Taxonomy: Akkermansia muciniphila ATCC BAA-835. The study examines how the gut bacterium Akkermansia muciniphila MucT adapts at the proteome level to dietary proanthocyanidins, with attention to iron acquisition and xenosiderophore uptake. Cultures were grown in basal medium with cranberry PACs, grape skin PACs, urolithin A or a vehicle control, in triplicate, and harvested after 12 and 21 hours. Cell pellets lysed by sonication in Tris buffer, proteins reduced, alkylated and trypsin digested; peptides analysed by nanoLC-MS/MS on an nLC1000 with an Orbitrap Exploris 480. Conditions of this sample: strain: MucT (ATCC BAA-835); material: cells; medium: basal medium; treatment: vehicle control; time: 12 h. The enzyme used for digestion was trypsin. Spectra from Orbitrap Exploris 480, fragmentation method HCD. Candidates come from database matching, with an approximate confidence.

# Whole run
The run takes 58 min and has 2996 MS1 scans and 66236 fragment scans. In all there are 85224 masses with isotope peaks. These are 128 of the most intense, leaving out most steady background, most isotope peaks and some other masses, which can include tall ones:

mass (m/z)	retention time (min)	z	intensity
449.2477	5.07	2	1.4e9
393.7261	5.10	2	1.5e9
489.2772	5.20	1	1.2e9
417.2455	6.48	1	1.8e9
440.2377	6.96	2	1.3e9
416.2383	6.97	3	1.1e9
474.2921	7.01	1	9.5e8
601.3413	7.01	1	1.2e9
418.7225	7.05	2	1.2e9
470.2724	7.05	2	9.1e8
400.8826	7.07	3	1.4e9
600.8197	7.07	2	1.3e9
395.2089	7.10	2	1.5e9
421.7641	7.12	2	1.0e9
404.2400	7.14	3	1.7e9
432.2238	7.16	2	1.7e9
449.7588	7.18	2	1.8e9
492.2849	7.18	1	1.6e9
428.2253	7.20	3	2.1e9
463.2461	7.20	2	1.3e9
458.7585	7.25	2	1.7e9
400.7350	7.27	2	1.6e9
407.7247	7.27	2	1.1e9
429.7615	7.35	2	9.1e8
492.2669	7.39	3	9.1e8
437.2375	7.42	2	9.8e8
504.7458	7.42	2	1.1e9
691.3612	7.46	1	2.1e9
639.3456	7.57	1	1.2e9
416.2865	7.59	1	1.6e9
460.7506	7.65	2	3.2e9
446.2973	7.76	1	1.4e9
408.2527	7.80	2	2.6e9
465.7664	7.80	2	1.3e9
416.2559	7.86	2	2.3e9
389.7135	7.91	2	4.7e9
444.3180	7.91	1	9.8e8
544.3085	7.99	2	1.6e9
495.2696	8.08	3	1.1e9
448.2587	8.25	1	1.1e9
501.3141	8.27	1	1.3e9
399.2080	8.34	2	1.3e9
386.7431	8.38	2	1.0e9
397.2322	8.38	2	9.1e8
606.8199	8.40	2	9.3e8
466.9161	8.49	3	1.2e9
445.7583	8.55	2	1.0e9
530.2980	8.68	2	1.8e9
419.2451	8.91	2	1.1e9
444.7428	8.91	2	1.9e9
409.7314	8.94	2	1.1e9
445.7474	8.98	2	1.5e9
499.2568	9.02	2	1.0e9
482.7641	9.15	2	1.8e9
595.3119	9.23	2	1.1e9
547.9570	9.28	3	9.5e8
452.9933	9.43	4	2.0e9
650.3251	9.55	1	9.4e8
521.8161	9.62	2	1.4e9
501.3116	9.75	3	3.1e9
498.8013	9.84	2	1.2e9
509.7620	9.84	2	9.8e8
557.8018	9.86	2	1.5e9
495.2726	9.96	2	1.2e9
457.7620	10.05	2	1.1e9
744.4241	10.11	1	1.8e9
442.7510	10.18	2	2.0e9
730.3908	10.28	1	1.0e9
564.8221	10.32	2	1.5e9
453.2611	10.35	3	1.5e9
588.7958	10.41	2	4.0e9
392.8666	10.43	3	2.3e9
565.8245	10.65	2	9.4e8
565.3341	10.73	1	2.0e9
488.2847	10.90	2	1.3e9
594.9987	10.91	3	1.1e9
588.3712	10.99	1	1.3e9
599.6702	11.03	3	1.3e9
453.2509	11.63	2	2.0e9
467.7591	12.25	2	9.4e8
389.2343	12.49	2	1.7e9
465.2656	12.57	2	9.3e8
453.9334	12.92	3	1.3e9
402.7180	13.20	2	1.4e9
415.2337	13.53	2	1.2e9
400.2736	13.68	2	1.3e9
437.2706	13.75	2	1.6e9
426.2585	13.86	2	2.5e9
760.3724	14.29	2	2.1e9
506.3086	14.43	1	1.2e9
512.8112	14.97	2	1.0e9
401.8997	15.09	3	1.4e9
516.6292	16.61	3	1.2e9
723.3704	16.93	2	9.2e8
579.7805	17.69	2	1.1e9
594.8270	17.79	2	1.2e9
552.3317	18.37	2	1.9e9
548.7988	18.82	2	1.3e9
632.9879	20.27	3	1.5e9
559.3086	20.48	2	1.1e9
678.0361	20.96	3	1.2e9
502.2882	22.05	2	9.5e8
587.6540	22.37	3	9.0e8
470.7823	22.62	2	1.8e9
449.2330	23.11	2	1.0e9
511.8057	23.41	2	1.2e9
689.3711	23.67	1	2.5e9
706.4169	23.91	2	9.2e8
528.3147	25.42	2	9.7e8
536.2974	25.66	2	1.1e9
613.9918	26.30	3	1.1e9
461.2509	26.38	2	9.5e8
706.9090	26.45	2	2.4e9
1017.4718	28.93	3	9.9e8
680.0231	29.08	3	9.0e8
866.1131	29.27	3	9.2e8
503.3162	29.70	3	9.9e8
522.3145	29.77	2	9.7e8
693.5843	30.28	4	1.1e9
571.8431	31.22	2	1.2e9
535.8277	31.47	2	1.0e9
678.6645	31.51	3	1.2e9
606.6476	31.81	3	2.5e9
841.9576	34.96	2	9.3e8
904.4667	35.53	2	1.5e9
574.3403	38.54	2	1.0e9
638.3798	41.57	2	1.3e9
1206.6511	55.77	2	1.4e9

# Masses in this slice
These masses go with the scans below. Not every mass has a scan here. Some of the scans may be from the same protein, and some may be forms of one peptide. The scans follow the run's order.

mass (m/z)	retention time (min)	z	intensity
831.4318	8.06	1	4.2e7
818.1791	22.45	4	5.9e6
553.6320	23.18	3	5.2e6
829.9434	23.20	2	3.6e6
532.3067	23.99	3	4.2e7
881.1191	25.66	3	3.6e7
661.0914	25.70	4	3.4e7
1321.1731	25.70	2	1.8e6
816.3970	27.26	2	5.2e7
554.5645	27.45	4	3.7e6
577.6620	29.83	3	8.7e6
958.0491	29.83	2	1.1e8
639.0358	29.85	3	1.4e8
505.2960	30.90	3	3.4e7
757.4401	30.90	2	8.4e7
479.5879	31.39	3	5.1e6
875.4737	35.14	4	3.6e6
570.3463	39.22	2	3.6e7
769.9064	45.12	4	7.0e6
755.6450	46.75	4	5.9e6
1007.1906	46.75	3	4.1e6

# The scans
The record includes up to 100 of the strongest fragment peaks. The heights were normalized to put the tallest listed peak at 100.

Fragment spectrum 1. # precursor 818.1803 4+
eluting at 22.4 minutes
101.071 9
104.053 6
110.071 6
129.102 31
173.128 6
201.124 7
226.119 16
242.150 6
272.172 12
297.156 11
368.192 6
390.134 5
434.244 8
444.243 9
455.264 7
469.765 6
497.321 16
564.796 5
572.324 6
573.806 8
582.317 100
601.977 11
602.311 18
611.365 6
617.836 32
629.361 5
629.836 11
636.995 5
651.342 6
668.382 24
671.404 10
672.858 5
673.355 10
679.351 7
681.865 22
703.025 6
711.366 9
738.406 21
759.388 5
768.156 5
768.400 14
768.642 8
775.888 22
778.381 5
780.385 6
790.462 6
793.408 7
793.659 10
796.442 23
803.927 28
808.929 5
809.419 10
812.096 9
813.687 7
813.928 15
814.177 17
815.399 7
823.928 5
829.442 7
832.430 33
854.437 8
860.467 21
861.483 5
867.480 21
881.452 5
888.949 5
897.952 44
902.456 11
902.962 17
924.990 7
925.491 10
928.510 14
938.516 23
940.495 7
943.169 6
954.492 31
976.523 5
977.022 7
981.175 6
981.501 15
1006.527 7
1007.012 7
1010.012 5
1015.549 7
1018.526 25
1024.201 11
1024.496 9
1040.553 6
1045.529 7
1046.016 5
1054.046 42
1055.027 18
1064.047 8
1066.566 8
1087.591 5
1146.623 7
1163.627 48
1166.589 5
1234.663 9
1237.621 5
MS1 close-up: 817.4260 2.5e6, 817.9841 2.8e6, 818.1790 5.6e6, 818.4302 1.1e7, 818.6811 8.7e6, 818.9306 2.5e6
Putative peptide: VTKDGKEAVSKDYEIMLQAPQAAQGNPKPR 99%
From: Beta-hexosaminidase Amuc_2136 (Amuc_2136, B2UPR7)
Assignments: imm Q = 101.071, imm M = 104.053, a2 = 173.128, b2 = 201.124, internal PQ = 226.119, internal LQ = 242.150, y2 = 272.172, internal QAP = 297.156, internal APQA = 368.192, y8(2+) = 434.244, b4 = 444.243, y9(2+) = 469.765, y4 = 497.321, b11(2+) = 572.324, y11-17(2+) = 573.806, y11(2+) = 582.317, y5 = 611.365, y12(2+) = 617.836, b6 = 629.361, b12(2+) = 629.836, y6 = 668.382, y13-17(2+) = 673.355, b18(3+) = 679.351, y13(2+) = 681.865, b19(3+) = 703.025, b13(2+) = 711.366, y14(2+) = 738.406, b14(2+) = 775.888, y29(4+) = 793.408, y29(4+) M+1 = 793.659, y7 = 796.442, y15(2+) = 803.927, p-17(4+) = 813.928, p-17(4+) M+1 = 814.177, b8 = 829.442, b15(2+) = 832.430, y16(2+) = 860.467, y8 = 867.480, b16-18(2+) = 888.949, b16(2+) = 897.952, y17(2+) = 924.990, y17(2+) M+1 = 925.491, b9 = 928.510, y9 = 938.516, b17(2+) = 954.492, y27(3+) = 981.175, y27(3+) M+1 = 981.501, y18(2+) = 1006.527, b18-17(2+) = 1010.012, b10 = 1015.549, b18(2+) = 1018.526, b19-17(2+) = 1045.529, b19(2+) = 1054.046, y19-18(2+) = 1055.027, y10 = 1066.566, y11 = 1163.627, b21(2+) = 1166.589, y12 = 1234.663, b23(2+) = 1237.621

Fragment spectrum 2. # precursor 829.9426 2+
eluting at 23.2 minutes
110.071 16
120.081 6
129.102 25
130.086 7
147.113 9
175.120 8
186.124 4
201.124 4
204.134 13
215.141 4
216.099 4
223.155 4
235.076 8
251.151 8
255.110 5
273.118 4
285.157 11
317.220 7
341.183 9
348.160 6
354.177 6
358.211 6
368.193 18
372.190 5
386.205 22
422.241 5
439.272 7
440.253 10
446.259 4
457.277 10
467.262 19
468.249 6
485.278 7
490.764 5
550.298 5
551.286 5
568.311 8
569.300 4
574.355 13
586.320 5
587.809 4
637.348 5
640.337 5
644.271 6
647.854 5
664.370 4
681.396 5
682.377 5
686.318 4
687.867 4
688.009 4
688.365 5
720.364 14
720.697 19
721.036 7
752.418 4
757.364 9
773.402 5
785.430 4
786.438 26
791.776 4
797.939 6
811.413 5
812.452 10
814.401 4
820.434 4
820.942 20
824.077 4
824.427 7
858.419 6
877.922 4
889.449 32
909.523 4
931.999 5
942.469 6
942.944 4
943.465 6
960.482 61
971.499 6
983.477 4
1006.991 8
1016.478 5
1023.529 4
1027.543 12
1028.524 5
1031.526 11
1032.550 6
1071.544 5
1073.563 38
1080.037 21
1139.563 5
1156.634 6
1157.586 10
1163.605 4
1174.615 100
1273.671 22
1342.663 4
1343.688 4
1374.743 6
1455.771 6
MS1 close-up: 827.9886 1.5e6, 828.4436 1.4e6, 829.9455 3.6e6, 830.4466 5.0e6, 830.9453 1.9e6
Putative peptide: LGNTVTIACPDKELGK 99%
From: Beta-hexosaminidase Amuc_2136 (Amuc_2136, B2UPR7)
Assignments: y1-18 = 129.102, y1-17 = 130.086, y1 = 147.113, y2-18 = 186.124, internal TV = 201.124, y2 = 204.134, internal TI = 215.141, internal NT = 216.099, internal GNT-18 = 255.110, internal GNT = 273.118, b3 = 285.157, y3 = 317.220, internal PDK = 341.183, a4 = 358.211, b4-18 = 368.193, internal GNTV = 372.190, b4 = 386.205, y4 = 446.259, a5 = 457.277, b5-18 = 467.262, b5-17 = 468.249, b5 = 485.278, b6-18 = 568.311, b6-17 = 569.300, y5 = 574.355, b6 = 586.320, y11(2+) = 587.809, y12(2+) = 637.348, b7-18 = 681.396, b7-17 = 682.377, y13(2+) = 687.867, y13(2+) M+1 = 688.365, b8-18 = 752.418, y15(2+) = 773.402, y7 = 786.438, p-18(2+) = 820.942, y8 = 889.449, y9-18 = 942.469, y9-17 = 943.465, y9 = 960.482, y10 = 1073.563, y11-17 = 1157.586, y11 = 1174.615, y12 = 1273.671, b13 = 1342.663, y13 = 1374.743, b14 = 1455.771

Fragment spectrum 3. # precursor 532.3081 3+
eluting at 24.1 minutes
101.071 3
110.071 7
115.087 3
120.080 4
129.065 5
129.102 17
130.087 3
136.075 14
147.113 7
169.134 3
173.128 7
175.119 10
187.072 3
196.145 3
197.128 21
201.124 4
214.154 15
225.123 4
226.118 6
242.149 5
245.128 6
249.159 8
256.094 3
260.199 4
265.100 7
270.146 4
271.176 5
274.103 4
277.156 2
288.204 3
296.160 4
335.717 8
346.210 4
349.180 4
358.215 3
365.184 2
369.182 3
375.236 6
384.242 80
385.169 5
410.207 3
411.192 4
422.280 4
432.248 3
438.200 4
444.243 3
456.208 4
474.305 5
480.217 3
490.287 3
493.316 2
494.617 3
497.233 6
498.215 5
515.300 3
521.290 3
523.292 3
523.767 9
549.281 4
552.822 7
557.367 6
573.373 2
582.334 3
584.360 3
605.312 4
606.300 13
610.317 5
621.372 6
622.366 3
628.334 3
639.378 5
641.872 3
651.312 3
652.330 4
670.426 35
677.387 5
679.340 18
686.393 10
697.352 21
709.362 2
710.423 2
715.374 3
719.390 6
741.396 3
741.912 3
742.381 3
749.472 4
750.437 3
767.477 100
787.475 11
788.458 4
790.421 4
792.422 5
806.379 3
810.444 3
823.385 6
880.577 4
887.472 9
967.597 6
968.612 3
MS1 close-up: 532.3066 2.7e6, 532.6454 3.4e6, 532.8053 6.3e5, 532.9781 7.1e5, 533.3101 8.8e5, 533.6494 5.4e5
Putative peptide: QIADSLSIPPVKAGAK 90%
From: Beta-hexosaminidase Amuc_2136 (Amuc_2136, B2UPR7)
Assignments: a1 = 101.071, internal AG = 129.065, y1-18 = 129.102, y1-17 = 130.087, y1 = 147.113, internal PV-28 = 169.134, internal AD = 187.072, internal PV = 197.128, y2-17 = 201.124, a2 = 214.154, b2-17 = 225.123, b2 = 242.149, internal ADS-18 = 256.094, internal ADS = 274.103, b3-17 = 296.160, y7(2+) = 335.717, y4 = 346.210, y8(2+) = 384.242, b4-18 = 410.207, b4-17 = 411.192, internal PPVK = 422.280, y5 = 474.305, internal PPVKA = 493.316, b5-18 = 497.233, b5-17 = 498.215, y6 = 573.373, y12(2+) = 584.360, b6-18 = 610.317, b6 = 628.334, y13(2+) = 641.872, y7 = 670.426, y14(2+) = 677.387, b7-18 = 697.352, b7 = 715.374, y8 = 767.477, b8-18 = 810.444, y9 = 880.577, y10 = 967.597

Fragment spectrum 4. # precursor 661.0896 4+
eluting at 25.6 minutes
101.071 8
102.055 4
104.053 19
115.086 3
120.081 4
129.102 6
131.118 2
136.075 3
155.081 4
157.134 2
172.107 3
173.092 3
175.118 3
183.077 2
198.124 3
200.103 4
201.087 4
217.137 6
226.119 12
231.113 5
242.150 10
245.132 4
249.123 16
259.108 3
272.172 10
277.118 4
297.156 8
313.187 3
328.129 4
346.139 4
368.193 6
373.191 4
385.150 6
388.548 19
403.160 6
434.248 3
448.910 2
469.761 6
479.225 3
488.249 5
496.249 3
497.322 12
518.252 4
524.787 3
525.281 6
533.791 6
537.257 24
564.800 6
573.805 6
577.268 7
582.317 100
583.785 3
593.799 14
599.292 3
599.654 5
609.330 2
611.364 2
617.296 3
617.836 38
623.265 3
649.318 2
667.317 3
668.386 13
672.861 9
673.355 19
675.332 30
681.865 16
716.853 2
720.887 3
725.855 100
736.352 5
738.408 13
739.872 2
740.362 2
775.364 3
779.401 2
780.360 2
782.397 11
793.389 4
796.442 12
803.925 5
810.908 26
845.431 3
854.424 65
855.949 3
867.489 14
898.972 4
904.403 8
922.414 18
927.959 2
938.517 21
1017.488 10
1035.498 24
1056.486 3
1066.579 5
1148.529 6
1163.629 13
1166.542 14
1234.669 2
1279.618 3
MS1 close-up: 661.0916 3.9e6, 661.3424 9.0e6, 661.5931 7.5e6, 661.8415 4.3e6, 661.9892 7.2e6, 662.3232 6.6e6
Relative to scan 1, this peptide measures about 628.36 Da lighter. The peaks in common include that scan's y10, y11, y11(2+), y12, y12(2+), y13(2+), y14(2+) and y15(2+). Shifted by that mass, divided by the ion's charge: scan 1's b15(2+) to 518.252 (b9(2+) here), b19(2+) to 739.872 (b13(2+) here).
Putative peptide: EAVSKDYEIMLQAPQAAQGNPKPR 99%
From: Beta-hexosaminidase Amuc_2136 (Amuc_2136, B2UPR7)
Assignments: imm Q = 101.071, a1 = 102.055, imm M = 104.053, imm Y = 136.075, internal QA-28 = 172.107, a2 = 173.092, y1 = 175.118, b2-18 = 183.077, internal PQ-28 = 198.124, internal QA = 200.103, b2 = 201.087, internal IM-28 = 217.137, internal PQ = 226.119, internal LQ = 242.150, internal IM = 245.132, y2 = 272.172, internal QAP = 297.156, internal LQA = 313.187, internal APQA = 368.193, internal MLQ = 373.191, y11(3+) = 388.548, y8(2+) = 434.248, y9(2+) = 469.761, internal PQAAQ = 496.249, y4 = 497.322, b9(2+) = 518.252, y10-17(2+) = 525.281, y10(2+) = 533.791, y11-17(2+) = 573.805, y11(2+) = 582.317, y12-17(2+) = 609.330, y5 = 611.364, y12(2+) = 617.836, y6 = 668.386, y13-17(2+) = 673.355, y13(2+) = 681.865, y14(2+) = 738.408, b13(2+) = 739.872, b7-18 = 775.364, y7 = 796.442, y15(2+) = 803.925, y8 = 867.489, b8-18 = 904.403, b8 = 922.414, y9 = 938.517, b9-18 = 1017.488, b9 = 1035.498, y10 = 1066.579, b10-18 = 1148.529, y11 = 1163.629, b10 = 1166.542, y12 = 1234.669, b11 = 1279.618

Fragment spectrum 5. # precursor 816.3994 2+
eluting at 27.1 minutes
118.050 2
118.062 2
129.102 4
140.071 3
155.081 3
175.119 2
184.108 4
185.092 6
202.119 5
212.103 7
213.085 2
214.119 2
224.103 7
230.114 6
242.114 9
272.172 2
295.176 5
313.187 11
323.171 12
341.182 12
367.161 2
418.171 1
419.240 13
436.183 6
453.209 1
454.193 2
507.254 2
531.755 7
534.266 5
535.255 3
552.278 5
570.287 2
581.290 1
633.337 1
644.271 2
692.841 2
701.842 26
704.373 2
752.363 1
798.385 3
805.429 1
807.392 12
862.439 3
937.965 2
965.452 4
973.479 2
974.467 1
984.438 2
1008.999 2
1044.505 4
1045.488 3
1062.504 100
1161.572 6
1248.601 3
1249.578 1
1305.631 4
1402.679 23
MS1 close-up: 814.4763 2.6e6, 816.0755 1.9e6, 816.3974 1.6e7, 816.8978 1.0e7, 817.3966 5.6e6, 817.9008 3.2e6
Putative peptide: QTPGSVPCGTAVDFPR 99%
From: Beta-hexosaminidase Amuc_2136 (Amuc_2136, B2UPR7)
Assignments: internal PG = 155.081, y1 = 175.119, a2 = 202.119, b2-18 = 212.103, b2-17 = 213.085, internal PGS-18 = 224.103, b2 = 230.114, internal PGS = 242.114, y2 = 272.172, internal PGSV = 341.182, b4-17 = 367.161, y3 = 419.240, b5-18 = 453.209, b5-17 = 454.193, y10(2+) = 531.755, y4 = 534.266, b6-18 = 552.278, b6 = 570.287, y11(2+) = 581.290, y5 = 633.337, y14-18(2+) = 692.841, y14(2+) = 701.842, y6 = 704.373, y15(2+) = 752.363, p-18(2+) = 807.392, y8 = 862.439, y9 = 965.452, y10 = 1062.504, y11 = 1161.572, y12 = 1248.601, y13 = 1305.631, y14 = 1402.679

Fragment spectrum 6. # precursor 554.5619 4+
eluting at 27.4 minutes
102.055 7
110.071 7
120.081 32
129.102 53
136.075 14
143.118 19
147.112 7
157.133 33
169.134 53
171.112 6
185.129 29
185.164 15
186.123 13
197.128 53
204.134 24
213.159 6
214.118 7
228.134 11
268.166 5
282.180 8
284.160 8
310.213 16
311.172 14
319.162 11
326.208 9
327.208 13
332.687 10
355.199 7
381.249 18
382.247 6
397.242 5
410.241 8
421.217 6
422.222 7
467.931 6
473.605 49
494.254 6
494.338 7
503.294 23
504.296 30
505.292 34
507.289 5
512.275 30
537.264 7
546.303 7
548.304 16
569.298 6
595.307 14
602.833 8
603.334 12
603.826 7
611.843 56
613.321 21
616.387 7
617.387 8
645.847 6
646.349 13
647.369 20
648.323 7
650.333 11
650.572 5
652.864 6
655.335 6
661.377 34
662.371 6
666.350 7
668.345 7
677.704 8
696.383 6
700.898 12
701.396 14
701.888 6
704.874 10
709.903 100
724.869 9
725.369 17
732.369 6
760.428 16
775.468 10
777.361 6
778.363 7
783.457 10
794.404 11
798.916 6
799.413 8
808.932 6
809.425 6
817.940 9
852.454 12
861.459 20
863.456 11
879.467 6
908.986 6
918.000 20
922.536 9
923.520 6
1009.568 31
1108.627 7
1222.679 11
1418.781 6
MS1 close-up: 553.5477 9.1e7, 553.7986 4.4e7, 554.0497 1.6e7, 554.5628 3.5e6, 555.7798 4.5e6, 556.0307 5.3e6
Putative peptide: IAPVISDTPVNVSFKVTKDGK 99%
From: Beta-hexosaminidase Amuc_2136 (Amuc_2136, B2UPR7)
Assignments: imm F = 120.081, y1-18 = 129.102, y1 = 147.112, a2 = 157.133, internal PV-28 = 169.134, b2 = 185.129, internal VI-28 = 185.164, y2-18 = 186.123, internal PV = 197.128, y2 = 204.134, internal VI = 213.159, internal VN = 214.118, internal APV = 268.166, b3 = 282.180, internal PVI = 310.213, internal PVN = 311.172, y3 = 319.162, b4 = 381.249, internal PVIS = 397.242, internal PVNV = 410.241, y13(3+) = 473.605, b5 = 494.338, y9(2+) = 505.292, y14(3+) = 507.289, internal PVISD = 512.275, y10-17(2+) = 546.303, y5 = 548.304, y11-18(2+) = 602.833, y11-17(2+) = 603.334, y11(2+) = 611.843, internal PVISDT = 613.321, y6 = 647.369, y12-17(2+) = 652.864, y12(2+) = 661.377, y19(3+) = 677.704, y13-18(2+) = 700.898, y13-18(2+) M+1 = 701.396, y13(2+) = 709.903, y14(2+) = 760.428, y7 = 775.468, y15-18(2+) = 808.932, y15-17(2+) = 809.425, y15(2+) = 817.940, y16-18(2+) = 852.454, y16(2+) = 861.459, y17-18(2+) = 908.986, y17(2+) = 918.000, y8 = 922.536, y9 = 1009.568, y10 = 1108.627, y11 = 1222.679

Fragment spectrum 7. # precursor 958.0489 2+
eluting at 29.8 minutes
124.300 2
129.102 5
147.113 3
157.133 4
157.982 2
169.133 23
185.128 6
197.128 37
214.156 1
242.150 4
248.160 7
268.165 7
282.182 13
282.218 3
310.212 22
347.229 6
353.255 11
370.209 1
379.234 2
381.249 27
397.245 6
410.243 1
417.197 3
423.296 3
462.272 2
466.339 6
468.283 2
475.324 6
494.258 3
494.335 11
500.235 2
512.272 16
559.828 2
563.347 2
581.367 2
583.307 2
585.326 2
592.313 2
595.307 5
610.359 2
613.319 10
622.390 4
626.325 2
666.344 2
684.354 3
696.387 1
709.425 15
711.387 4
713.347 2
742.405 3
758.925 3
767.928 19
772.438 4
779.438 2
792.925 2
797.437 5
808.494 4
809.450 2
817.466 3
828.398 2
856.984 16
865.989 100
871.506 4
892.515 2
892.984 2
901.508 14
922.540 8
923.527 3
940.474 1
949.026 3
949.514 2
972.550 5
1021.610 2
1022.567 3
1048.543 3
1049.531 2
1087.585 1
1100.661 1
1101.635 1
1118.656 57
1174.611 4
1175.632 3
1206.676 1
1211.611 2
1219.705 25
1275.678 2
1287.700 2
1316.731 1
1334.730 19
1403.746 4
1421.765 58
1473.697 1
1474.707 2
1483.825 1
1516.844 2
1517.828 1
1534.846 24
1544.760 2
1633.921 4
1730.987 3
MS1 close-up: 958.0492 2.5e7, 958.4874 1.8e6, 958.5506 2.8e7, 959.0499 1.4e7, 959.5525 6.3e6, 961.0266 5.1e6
Against scan 6, the neutral mass is about 300.14 Da lighter. Shared peaks include scan 6's b2, b3, b4, b5 and y1. Shifted by that mass: scan 6's y6 to 347.229 (y3 here), y7 to 475.324 (y4 here), y8 to 622.390 (y5 here), y9 to 709.425 (y6 here), y10 to 808.494 (y7 here).
Putative peptide: IAPVISDTPVNVSFKVTK 99%
From: Beta-hexosaminidase Amuc_2136 (Amuc_2136, B2UPR7)
Assignments: y1-18 = 129.102, y1 = 147.113, a2 = 157.133, internal PV-28 = 169.133, b2 = 185.128, internal PV = 197.128, y2 = 248.160, internal APV = 268.165, b3 = 282.182, internal PVI = 310.212, y3 = 347.229, a4 = 353.255, b4 = 381.249, internal PVIS = 397.245, internal PVNV = 410.243, internal ISDT = 417.197, internal VSFK = 462.272, a5 = 466.339, y4 = 475.324, b5 = 494.335, internal PVISD = 512.272, y10(2+) = 559.828, b6 = 581.367, y11(2+) = 610.359, internal PVISDT = 613.319, y5 = 622.390, b7 = 696.387, y6 = 709.425, y13(2+) = 711.387, y14-18(2+) = 758.925, y14(2+) = 767.928, b8-18 = 779.438, b8 = 797.437, y7 = 808.494, y15(2+) = 817.466, y16-18(2+) = 856.984, y16(2+) = 865.989, y17(2+) = 901.508, y8 = 922.540, y9 = 1021.610, y10-17 = 1101.635, y10 = 1118.656, b12 = 1206.676, y11 = 1219.705, y12-18 = 1316.731, y12 = 1334.730, y13-18 = 1403.746, y13 = 1421.765, y14-18 = 1516.844, y14-17 = 1517.828, y14 = 1534.846, y15 = 1633.921, y16 = 1730.987
Likely co-fragmented peptide: LQQADFYGSQALKDAMK/2 at m/z 957.47, with b2 = 242.150, b3 = 370.209, y5 = 592.313, y10 = 1048.543, y11 = 1211.611, y13 = 1473.697

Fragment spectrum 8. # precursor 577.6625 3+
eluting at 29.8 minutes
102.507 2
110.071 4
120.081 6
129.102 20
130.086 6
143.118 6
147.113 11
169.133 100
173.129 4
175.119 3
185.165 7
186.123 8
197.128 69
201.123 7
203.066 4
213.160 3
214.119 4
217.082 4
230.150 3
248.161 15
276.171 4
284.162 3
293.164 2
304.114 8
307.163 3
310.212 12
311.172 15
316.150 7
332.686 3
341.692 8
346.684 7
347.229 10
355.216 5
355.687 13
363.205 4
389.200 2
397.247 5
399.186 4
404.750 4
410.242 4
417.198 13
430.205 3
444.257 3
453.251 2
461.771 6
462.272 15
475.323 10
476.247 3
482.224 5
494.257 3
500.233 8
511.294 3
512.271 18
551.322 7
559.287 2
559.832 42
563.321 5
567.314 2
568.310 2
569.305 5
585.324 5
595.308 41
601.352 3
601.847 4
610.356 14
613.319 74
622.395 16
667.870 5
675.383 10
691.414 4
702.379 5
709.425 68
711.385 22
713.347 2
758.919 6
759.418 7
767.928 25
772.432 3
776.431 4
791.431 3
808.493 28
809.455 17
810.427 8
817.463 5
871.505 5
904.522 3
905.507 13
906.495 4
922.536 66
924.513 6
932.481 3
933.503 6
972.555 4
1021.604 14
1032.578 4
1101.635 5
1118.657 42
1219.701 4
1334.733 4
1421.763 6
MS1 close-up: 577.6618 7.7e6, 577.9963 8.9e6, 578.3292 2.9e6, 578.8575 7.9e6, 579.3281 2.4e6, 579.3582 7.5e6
Relative to scan 7, the neutral mass is about 184.12 Da lighter. The two peak together, so the shorter may have broken off the longer in the ion source. Recurring here: that scan's y10(2+), y11, y11(2+), y12, y13, y13(2+), y14(2+) and y15(2+). Shifted by that mass: that scan's b4 to 197.128 (b2 here), b5 to 310.212 (b3 here), b6 to 397.247 (b4 here), b7 to 512.271 (b5 here), b8 to 613.319 (b6 here).
Putative peptide: PVISDTPVNVSFKVTK 99%
From: Beta-hexosaminidase Amuc_2136 (Amuc_2136, B2UPR7)
Assignments: imm F = 120.081, y1-18 = 129.102, y1-17 = 130.086, y1 = 147.113, a2 = 169.133, internal IS-28 = 173.129, internal VI-28 = 185.165, internal VN-28 = 186.123, b2 = 197.128, internal IS = 201.123, internal SD = 203.066, internal VI = 213.160, internal VN = 214.119, internal DT = 217.082, y2-18 = 230.150, y2 = 248.161, internal FK = 276.171, internal SDT = 304.114, b3 = 310.212, internal PVN = 311.172, internal ISD = 316.150, y3 = 347.229, y6(2+) = 355.216, internal SFK = 363.205, b4 = 397.247, y7(2+) = 404.750, internal PVNV = 410.242, internal ISDT = 417.198, y8(2+) = 461.771, internal VSFK = 462.272, y4 = 475.323, b5-18 = 494.257, b5 = 512.271, y10-17(2+) = 551.322, y10(2+) = 559.832, a6 = 585.324, b6-18 = 595.308, y11-18(2+) = 601.352, y11-17(2+) = 601.847, y11(2+) = 610.356, b6 = 613.319, y5 = 622.395, y12(2+) = 667.870, y6-18 = 691.414, y13-18(2+) = 702.379, y6 = 709.425, y13(2+) = 711.385, y14-18(2+) = 758.919, y14-17(2+) = 759.418, y14(2+) = 767.928, b8-18 = 791.431, y7 = 808.493, y15(2+) = 817.463, y8-18 = 904.522, y8-17 = 905.507, y8 = 922.536, y9 = 1021.604, y10-17 = 1101.635, y10 = 1118.657, y11 = 1219.701, y12 = 1334.733, y13 = 1421.763

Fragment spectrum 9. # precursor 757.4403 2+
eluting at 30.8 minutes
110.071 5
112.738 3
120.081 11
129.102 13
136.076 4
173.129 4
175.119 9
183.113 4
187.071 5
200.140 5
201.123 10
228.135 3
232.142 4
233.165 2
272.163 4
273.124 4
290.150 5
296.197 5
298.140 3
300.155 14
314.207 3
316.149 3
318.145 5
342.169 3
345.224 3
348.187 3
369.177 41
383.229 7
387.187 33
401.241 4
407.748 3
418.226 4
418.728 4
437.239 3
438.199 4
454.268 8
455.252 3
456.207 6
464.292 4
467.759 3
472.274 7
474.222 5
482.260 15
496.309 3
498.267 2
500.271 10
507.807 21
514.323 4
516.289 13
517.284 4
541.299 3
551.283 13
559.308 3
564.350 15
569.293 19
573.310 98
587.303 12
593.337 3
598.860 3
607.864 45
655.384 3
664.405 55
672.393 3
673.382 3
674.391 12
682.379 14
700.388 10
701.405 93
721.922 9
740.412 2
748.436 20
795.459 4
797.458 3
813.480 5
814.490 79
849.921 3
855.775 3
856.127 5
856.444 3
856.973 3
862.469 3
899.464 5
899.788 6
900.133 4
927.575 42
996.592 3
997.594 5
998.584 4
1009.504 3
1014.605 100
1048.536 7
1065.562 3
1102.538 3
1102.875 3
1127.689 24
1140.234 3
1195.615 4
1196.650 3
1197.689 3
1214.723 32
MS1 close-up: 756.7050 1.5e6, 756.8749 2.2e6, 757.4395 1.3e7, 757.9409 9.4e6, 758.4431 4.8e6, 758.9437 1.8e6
Putative peptide: ADISLSLLKGGNLGR 99%
From: Beta-hexosaminidase Amuc_2136 (Amuc_2136, B2UPR7)
Assignments: internal IS-28 = 173.129, y1 = 175.119, internal IS-18 = 183.113, b2 = 187.071, internal NL-28 = 200.140, internal IS = 201.123, internal NL = 228.135, y2 = 232.142, a3 = 272.163, internal ISL-18 = 296.197, internal DIS-18 = 298.140, b3 = 300.155, internal ISL = 314.207, internal DIS = 316.149, y3 = 345.224, b4-18 = 369.177, b4 = 387.187, internal ISLS = 401.241, y8(2+) = 407.748, y9(2+) = 464.292, a5 = 472.274, b5-18 = 482.260, b5 = 500.271, y10(2+) = 507.807, y5 = 516.289, a6 = 559.308, y11(2+) = 564.350, b6-18 = 569.293, y6 = 573.310, b6 = 587.303, y12-18(2+) = 598.860, y12(2+) = 607.864, y13(2+) = 664.405, a7 = 672.393, b7-18 = 682.379, b7 = 700.388, y7 = 701.405, y14(2+) = 721.922, p-18(2+) = 748.436, b8-18 = 795.459, y8-17 = 797.458, y8 = 814.490, y9 = 927.575, y10-18 = 996.592, b10 = 998.584, y10 = 1014.605, y11 = 1127.689, y12-17 = 1197.689, y12 = 1214.723

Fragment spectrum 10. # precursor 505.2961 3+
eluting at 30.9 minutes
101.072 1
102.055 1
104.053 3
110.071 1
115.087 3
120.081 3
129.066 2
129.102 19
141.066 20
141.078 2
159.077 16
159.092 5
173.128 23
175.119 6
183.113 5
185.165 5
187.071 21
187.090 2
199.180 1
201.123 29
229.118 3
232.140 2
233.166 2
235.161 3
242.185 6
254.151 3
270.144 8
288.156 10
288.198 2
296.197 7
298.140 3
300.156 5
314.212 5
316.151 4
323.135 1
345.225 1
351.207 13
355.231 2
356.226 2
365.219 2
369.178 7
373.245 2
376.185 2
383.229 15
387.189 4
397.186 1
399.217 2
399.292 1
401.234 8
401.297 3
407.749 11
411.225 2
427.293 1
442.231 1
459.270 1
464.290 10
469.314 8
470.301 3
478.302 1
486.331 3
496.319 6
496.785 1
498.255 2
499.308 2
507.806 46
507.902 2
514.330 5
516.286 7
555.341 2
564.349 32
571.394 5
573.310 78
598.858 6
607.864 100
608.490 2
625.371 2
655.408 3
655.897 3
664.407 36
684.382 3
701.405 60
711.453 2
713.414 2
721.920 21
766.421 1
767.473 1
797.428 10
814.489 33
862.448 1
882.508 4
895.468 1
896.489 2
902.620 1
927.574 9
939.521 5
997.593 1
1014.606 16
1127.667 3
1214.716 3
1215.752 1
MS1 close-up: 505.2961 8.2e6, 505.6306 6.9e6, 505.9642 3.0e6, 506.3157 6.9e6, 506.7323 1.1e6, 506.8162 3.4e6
The same neutral mass as scan 9, in a different charge state and at about the same time. Shared peaks include scan 9's y9(2+), y10, y10(2+), y11(2+), y12, y12(2+), y13(2+) and y14(2+).
Putative peptide: ADISLSLLKGGNLGR 99%
From: Beta-hexosaminidase Amuc_2136 (Amuc_2136, B2UPR7)
Assignments: a2 = 159.077, internal IS-28 = 173.128, y1 = 175.119, internal IS-18 = 183.113, b2 = 187.071, internal IS = 201.123, internal DI = 229.118, y2 = 232.140, internal LK = 242.185, internal SLS-18 = 270.144, internal SLS = 288.156, internal DIS-18 = 298.140, b3 = 300.156, internal DIS = 316.151, y3 = 345.225, y7(2+) = 351.207, b4-18 = 369.178, b4 = 387.189, y8(2+) = 407.749, internal LSLL = 427.293, y4 = 459.270, y9(2+) = 464.290, y10(2+) = 507.806, y5 = 516.286, y11-18(2+) = 555.341, y11(2+) = 564.349, y6 = 573.310, y12-18(2+) = 598.858, y12(2+) = 607.864, y13-17(2+) = 655.897, y13(2+) = 664.407, y7-17 = 684.382, y7 = 701.405, y14-17(2+) = 713.414, y14(2+) = 721.920, y8 = 814.489, y9 = 927.574, y10 = 1014.606, y12 = 1214.716

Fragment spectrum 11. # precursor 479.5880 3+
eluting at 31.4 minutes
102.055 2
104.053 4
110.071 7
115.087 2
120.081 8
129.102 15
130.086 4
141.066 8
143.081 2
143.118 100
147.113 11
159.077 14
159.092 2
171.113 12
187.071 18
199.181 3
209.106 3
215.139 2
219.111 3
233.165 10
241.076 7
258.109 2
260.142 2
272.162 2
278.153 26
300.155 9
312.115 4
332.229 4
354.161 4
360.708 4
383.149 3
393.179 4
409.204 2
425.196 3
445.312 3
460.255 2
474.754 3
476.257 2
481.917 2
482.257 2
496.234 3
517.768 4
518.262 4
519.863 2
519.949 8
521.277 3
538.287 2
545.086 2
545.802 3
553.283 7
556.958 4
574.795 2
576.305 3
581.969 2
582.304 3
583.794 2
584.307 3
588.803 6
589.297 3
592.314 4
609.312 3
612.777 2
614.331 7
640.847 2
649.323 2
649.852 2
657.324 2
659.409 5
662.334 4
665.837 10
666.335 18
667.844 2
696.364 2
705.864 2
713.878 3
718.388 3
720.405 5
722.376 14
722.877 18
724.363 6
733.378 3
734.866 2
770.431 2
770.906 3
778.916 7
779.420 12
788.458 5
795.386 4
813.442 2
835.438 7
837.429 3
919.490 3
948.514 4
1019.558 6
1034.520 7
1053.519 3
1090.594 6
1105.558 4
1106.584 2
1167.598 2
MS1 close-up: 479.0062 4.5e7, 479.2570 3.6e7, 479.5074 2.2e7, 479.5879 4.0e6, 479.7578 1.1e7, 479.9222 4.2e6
Putative peptide: LFAADMEDVLGKK 99%
From: Beta-hexosaminidase Amuc_2136 (Amuc_2136, B2UPR7)
Assignments: imm E = 102.055, imm M = 104.053, imm F = 120.081, y1-18 = 129.102, y1-17 = 130.086, y1 = 147.113, a2 = 233.165, y3 = 332.229, y4 = 445.312, y8(2+) = 460.255, y9(2+) = 517.768, b5 = 518.262, y10(2+) = 553.283, y11(2+) = 588.803, y6 = 659.409, y12(2+) = 662.334, y7-18 = 770.431, y7 = 788.458, y8 = 919.490, y9 = 1034.520, y10 = 1105.558
Likely co-fragmented peptide: GIGEILCHAAIDKAKDMK/4 at m/z 479.01, with b2 = 171.113, y2 = 278.153, y3 = 393.179, y4 = 521.277, y5 = 592.314, y6 = 720.405, y7 = 835.438, y8 = 948.514, y9 = 1019.558, y10 = 1090.594

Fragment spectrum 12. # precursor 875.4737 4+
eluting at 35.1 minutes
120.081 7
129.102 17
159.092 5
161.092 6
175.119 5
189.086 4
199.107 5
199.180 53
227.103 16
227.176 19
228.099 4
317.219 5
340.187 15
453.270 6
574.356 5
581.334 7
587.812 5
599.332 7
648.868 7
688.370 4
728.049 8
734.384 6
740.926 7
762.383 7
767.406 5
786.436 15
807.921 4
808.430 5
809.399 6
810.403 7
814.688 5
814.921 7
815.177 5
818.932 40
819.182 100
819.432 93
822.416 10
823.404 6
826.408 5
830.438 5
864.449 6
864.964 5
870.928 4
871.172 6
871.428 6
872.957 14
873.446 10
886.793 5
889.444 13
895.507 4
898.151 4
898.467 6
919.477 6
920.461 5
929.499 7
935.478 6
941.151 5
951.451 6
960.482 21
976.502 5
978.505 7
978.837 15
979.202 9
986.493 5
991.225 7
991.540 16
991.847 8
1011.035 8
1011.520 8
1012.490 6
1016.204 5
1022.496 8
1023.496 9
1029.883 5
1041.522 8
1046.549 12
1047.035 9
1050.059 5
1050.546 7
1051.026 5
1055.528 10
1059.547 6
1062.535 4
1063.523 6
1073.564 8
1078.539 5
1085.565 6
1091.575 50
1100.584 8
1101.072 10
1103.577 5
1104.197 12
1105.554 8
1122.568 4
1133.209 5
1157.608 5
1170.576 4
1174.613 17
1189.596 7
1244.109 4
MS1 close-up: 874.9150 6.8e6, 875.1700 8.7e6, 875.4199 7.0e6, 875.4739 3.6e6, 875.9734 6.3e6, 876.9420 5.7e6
Relative to scan 2, the neutral mass is about 1840.00 Da heavier. The peaks in common include that scan's y3, y5, y7, y8, y9, y10, y11 and y11(2+).
Putative peptide: IIPEILQWKGGQGEYKLGNTVTIACPDKELGK 90%
From: Beta-hexosaminidase Amuc_2136 (Amuc_2136, B2UPR7)
Assignments: y1-18 = 129.102, imm W = 159.092, a2 = 199.180, b2 = 227.176, y3 = 317.219, internal IPE = 340.187, b4 = 453.270, y5 = 574.356, b10-17(2+) = 581.334, y11(2+) = 587.812, internal PEILQW = 767.406, y7 = 786.436, y30(4+) = 818.932, y30(4+) M+1 = 819.182, y30(4+) M+2 = 819.432, y8-18 = 871.428, y8 = 889.444, y9 = 960.482, y27(3+) = 978.505, y27(3+) M+1 = 978.837, y28(3+) = 1016.204, y20-18(2+) = 1059.547, y10 = 1073.564, y30(3+) = 1091.575, y11 = 1174.613, y23(2+) = 1189.596

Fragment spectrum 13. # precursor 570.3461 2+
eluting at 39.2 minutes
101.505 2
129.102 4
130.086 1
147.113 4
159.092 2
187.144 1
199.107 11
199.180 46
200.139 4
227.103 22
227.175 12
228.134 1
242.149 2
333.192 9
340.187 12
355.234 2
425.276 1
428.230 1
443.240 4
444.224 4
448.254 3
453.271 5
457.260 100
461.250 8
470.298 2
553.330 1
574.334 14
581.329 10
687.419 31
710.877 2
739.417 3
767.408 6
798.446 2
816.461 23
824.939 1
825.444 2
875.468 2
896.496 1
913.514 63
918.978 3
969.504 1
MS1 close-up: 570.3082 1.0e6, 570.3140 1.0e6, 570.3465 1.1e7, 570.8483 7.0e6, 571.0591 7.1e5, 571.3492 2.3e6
Putative peptide: IIPEILQWK 99%
From: Beta-hexosaminidase Amuc_2136 (Amuc_2136, B2UPR7)
Assignments: y1-18 = 129.102, y1-17 = 130.086, y1 = 147.113, imm W = 159.092, internal PE-28 = 199.107, a2 = 199.180, internal PE = 227.103, b2 = 227.175, internal LQ = 242.149, y2 = 333.192, internal IPE = 340.187, internal ILQ = 355.234, a4 = 425.276, internal LQW = 428.230, y3-18 = 443.240, y3-17 = 444.224, y7-18(2+) = 448.254, b4 = 453.271, y7(2+) = 457.260, y3 = 461.250, y4 = 574.334, internal PEILQ = 581.329, y5 = 687.419, internal PEILQW = 767.408, y6-18 = 798.446, y6 = 816.461, y7 = 913.514

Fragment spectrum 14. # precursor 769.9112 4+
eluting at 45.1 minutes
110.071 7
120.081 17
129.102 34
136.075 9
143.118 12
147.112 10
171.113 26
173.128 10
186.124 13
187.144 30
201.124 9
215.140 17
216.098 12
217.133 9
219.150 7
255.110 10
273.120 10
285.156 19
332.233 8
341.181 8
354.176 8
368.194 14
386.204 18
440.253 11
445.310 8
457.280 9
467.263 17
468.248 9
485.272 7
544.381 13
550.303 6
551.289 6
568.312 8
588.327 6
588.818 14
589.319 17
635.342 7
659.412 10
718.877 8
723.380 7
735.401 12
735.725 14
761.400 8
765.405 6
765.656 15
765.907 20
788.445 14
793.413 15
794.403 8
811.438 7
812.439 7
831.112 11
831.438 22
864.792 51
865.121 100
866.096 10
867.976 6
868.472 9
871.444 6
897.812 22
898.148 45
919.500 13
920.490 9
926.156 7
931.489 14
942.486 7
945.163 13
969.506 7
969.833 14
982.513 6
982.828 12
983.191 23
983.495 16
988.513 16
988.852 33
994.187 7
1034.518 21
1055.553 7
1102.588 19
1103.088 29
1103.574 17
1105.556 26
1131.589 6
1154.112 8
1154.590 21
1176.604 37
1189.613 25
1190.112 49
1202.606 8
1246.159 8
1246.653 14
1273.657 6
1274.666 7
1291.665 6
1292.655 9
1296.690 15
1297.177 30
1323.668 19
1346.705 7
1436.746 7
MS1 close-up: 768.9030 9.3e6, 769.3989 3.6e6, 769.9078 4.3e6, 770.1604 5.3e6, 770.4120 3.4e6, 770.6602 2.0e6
Compared with scan 2, this peptide measures about 1417.75 Da heavier. The peaks in common include that scan's b3, b4, b5 and y1. Moved by the same mass, divided by the ion's charge: that scan's y11(2+) to 1296.690 (y24(2+) here).
Putative peptide: LGNTVTIACPDKELGKLFAADMEDVLGKK 99%
From: Beta-hexosaminidase Amuc_2136 (Amuc_2136, B2UPR7)
Assignments: imm F = 120.081, y1-18 = 129.102, a2 = 143.118, y1 = 147.112, b2 = 171.113, internal TV-28 = 173.128, internal GK = 186.124, internal TI-28 = 187.144, internal TV = 201.124, internal TI = 215.140, internal NT = 216.098, internal GNT-18 = 255.110, internal GNT = 273.120, b3 = 285.156, y3 = 332.233, internal PDK = 341.181, b4-18 = 368.194, b4 = 386.204, y4 = 445.310, a5 = 457.280, b5-18 = 467.263, b5-17 = 468.248, b5 = 485.272, y5 = 544.381, b6-18 = 568.312, y6 = 659.412, y13(2+) = 718.877, y20(3+) = 735.401, p-18(4+) = 765.405, p-17(4+) = 765.656, p-17(4+) M+1 = 765.907, y7 = 788.445, y22(3+) = 793.413, y15(2+) = 811.438, b16-17(2+) = 812.439, y23(3+) = 831.112, y24(3+) = 864.792, y24(3+) M+1 = 865.121, y16(2+) = 867.976, b17-18(2+) = 868.472, y25(3+) = 897.812, y25(3+) M+1 = 898.148, y8 = 919.500, y26(3+) = 931.489, b18-17(2+) = 942.486, y27(3+) = 969.506, y27(3+) M+1 = 969.833, y28(3+) = 988.513, y28(3+) M+1 = 988.852, y9 = 1034.518, y20(2+) = 1102.588, y20(2+) M+1 = 1103.088, y10 = 1105.556, y21(2+) = 1154.112, y11 = 1176.604, y22(2+) = 1189.613, y22(2+) M+1 = 1190.112, y23(2+) = 1246.159, y23(2+) M+1 = 1246.653, y24(2+) = 1296.690, y12 = 1323.668, y13 = 1436.746

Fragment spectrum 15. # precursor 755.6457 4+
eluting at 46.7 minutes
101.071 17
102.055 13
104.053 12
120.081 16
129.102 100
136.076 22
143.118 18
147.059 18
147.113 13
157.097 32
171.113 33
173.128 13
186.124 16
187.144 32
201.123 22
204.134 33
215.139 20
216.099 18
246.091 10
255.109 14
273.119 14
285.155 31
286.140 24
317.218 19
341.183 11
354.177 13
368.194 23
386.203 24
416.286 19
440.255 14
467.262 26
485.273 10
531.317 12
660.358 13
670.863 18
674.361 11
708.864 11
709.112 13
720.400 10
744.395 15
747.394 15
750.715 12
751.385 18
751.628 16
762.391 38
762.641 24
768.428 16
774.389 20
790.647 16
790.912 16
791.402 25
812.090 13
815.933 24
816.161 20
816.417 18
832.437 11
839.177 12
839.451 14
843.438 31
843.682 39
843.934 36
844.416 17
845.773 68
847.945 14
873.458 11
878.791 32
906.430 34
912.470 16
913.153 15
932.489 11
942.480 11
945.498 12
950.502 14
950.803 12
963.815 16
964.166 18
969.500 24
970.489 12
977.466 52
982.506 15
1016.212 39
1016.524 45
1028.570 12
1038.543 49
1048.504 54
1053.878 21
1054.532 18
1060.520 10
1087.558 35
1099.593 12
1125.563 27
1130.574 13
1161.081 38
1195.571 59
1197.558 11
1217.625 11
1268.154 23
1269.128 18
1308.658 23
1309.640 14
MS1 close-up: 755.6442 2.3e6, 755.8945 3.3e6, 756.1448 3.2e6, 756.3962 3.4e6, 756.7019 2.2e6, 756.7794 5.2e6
Compared with scan 14, the neutral mass is about 57.06 Da lighter. Shared peaks include scan 14's b2, b3, b4, b5 and y1. Moved by the same mass, divided by the ion's charge: scan 14's y9 to 977.466, y10 to 1048.504, y21(2+) to 1125.563 (y20(2+) here), y22(2+) to 1161.081 (y21(2+) here), y22(3+) to 774.389 (y21(3+) here).
Putative peptide: LGNTVTIAC[Propionamide]PDKELGKLFAADMEDVLGK 70%; something unlisted 30%
From: Beta-hexosaminidase Amuc_2136 (Amuc_2136, B2UPR7), if the peptide is right
Assignments: imm E = 102.055, imm M = 104.053, imm F = 120.081, y1-18 = 129.102, a2 = 143.118, y1 = 147.113, b2 = 171.113, internal TV-28 = 173.128, y2-18 = 186.124, internal TI-28 = 187.144, internal TV = 201.123, y2 = 204.134, internal TI = 215.139, internal NT = 216.099, internal AC[Propionamide] = 246.091, internal GNT-18 = 255.109, internal GNT = 273.119, b3 = 285.155, y3 = 317.218, internal PDK = 341.183, b4-18 = 368.194, b4 = 386.203, y4 = 416.286, b5-18 = 467.262, b5 = 485.273, y5 = 531.317, y6 = 660.358, y14(2+) = 747.394, y20(3+) = 750.715, p-17(4+) = 751.385, y21(3+) = 774.389, y7 = 791.402, y22(3+) = 812.090, y23(3+) = 845.773, b16-17(2+) = 847.945, y24(3+) = 878.791, y8 = 906.430, y25(3+) = 912.470, y17(2+) = 932.489, y26(3+) = 950.502, y27(3+) = 969.500, y9 = 977.466, y19(2+) = 1038.543, y10 = 1048.504, y20(2+) = 1125.563, y21(2+) = 1161.081, y11 = 1195.571, y22(2+) = 1217.625, y23(2+) = 1268.154, y12 = 1308.658

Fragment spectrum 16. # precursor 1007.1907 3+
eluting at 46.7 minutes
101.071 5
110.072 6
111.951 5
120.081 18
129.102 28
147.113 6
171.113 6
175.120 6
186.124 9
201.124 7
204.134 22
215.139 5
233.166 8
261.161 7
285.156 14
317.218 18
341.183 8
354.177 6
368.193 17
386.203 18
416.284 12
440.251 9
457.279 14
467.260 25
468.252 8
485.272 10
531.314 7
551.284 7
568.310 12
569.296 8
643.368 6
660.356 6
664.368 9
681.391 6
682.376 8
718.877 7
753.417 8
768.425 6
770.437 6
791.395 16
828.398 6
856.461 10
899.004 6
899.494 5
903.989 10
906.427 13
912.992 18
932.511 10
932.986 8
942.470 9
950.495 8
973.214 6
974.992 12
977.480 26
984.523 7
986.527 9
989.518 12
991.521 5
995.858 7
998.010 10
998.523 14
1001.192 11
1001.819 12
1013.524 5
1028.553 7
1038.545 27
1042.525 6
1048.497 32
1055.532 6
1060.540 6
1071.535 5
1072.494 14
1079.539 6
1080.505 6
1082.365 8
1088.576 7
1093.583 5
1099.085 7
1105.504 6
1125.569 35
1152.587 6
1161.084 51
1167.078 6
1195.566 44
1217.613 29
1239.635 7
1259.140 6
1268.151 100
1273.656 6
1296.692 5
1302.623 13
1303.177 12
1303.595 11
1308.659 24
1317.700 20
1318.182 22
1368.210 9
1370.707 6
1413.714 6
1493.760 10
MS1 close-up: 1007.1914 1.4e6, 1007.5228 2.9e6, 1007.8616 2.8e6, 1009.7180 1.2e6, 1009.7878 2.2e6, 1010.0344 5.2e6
Against scan 14, the neutral mass is about 57.07 Da lighter. Shared peaks include scan 14's b2, b3, b4, b5 and y1. Shifted by that mass, divided by the ion's charge: scan 14's y10 to 1048.497, y21(2+) to 1125.569 (y20(2+) here), y22(2+) to 1161.084 (y21(2+) here), y23(2+) to 1217.613 (y22(2+) here), y24(2+) to 1268.151 (y23(2+) here).
Putative peptide: LGNTVTIAC[Propionamide]PDKELGKLFAADMEDVLGK 90%
From: Beta-hexosaminidase Amuc_2136 (Amuc_2136, B2UPR7)
Assignments: imm F = 120.081, y1-18 = 129.102, y1 = 147.113, b2 = 171.113, y2-18 = 186.124, internal TV = 201.124, y2 = 204.134, internal TI = 215.139, internal LF-28 = 233.166, internal LF = 261.161, b3 = 285.156, y3 = 317.218, internal PDK = 341.183, b4-18 = 368.193, b4 = 386.203, y4 = 416.284, a5 = 457.279, b5-18 = 467.260, b5-17 = 468.252, b5 = 485.272, y5 = 531.314, b6-18 = 568.310, b6-17 = 569.296, y6 = 660.356, b7-18 = 681.391, b7-17 = 682.376, y13(2+) = 718.877, b8-17 = 753.417, b8 = 770.437, y7 = 791.395, b16(2+) = 856.461, b17-18(2+) = 903.989, y8 = 906.427, b17(2+) = 912.992, y17(2+) = 932.511, y9 = 977.480, b18(2+) = 986.527, p-18(3+) = 1001.192, b19-17(2+) = 1013.524, y19(2+) = 1038.545, y10 = 1048.497, y20(2+) = 1125.569, y21-17(2+) = 1152.587, y21(2+) = 1161.084, y11 = 1195.566, y22(2+) = 1217.613, y23-18(2+) = 1259.140, y23(2+) = 1268.151, b24(2+) = 1302.623, y12 = 1308.659, y24(2+) = 1317.700, y25(2+) = 1368.210, b13 = 1413.714, y14 = 1493.760

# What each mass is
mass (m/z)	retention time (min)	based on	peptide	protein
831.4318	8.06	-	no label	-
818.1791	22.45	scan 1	VTKDGKEAVSKDYEIMLQAPQAAQGNPKPR	Amuc_2136
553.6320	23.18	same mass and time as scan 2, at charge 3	LGNTVTIACPDKELGK	Amuc_2136
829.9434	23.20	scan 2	LGNTVTIACPDKELGK	Amuc_2136
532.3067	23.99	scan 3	QIADSLSIPPVKAGAK	Amuc_2136
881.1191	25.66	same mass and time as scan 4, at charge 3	EAVSKDYEIMLQAPQAAQGNPKPR	Amuc_2136
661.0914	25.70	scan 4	EAVSKDYEIMLQAPQAAQGNPKPR	Amuc_2136
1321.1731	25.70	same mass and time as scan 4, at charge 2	EAVSKDYEIMLQAPQAAQGNPKPR	Amuc_2136
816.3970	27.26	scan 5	QTPGSVPCGTAVDFPR	Amuc_2136
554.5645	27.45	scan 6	IAPVISDTPVNVSFKVTKDGK	Amuc_2136
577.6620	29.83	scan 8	PVISDTPVNVSFKVTK	Amuc_2136
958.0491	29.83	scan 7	IAPVISDTPVNVSFKVTK	Amuc_2136
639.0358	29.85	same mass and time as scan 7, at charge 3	IAPVISDTPVNVSFKVTK	Amuc_2136
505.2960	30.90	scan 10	ADISLSLLKGGNLGR	Amuc_2136
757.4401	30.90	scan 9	ADISLSLLKGGNLGR	Amuc_2136
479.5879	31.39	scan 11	LFAADMEDVLGKK	Amuc_2136
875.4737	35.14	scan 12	IIPEILQWKGGQGEYKLGNTVTIACPDKELGK	Amuc_2136
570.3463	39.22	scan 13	IIPEILQWK	Amuc_2136
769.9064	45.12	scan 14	LGNTVTIACPDKELGKLFAADMEDVLGKK	Amuc_2136
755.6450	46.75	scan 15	LGNTVTIAC[Propionamide]PDKELGKLFAADMEDVLGK (uncertain)	Amuc_2136, if the peptide is right
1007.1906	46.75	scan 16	LGNTVTIAC[Propionamide]PDKELGKLFAADMEDVLGK	Amuc_2136

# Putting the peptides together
- Scans 1, 2, 3, 4, 5, 6, 7, 8, 9, 10, 11, 12, 13, 14 and 16: 14 peptides of Beta-hexosaminidase Amuc_2136 (Amuc_2136, B2UPR7). These scans cover residues 24-39, 68-157, 167-181 and 216-231 of its 756 residues. Scan 15 may belong here too.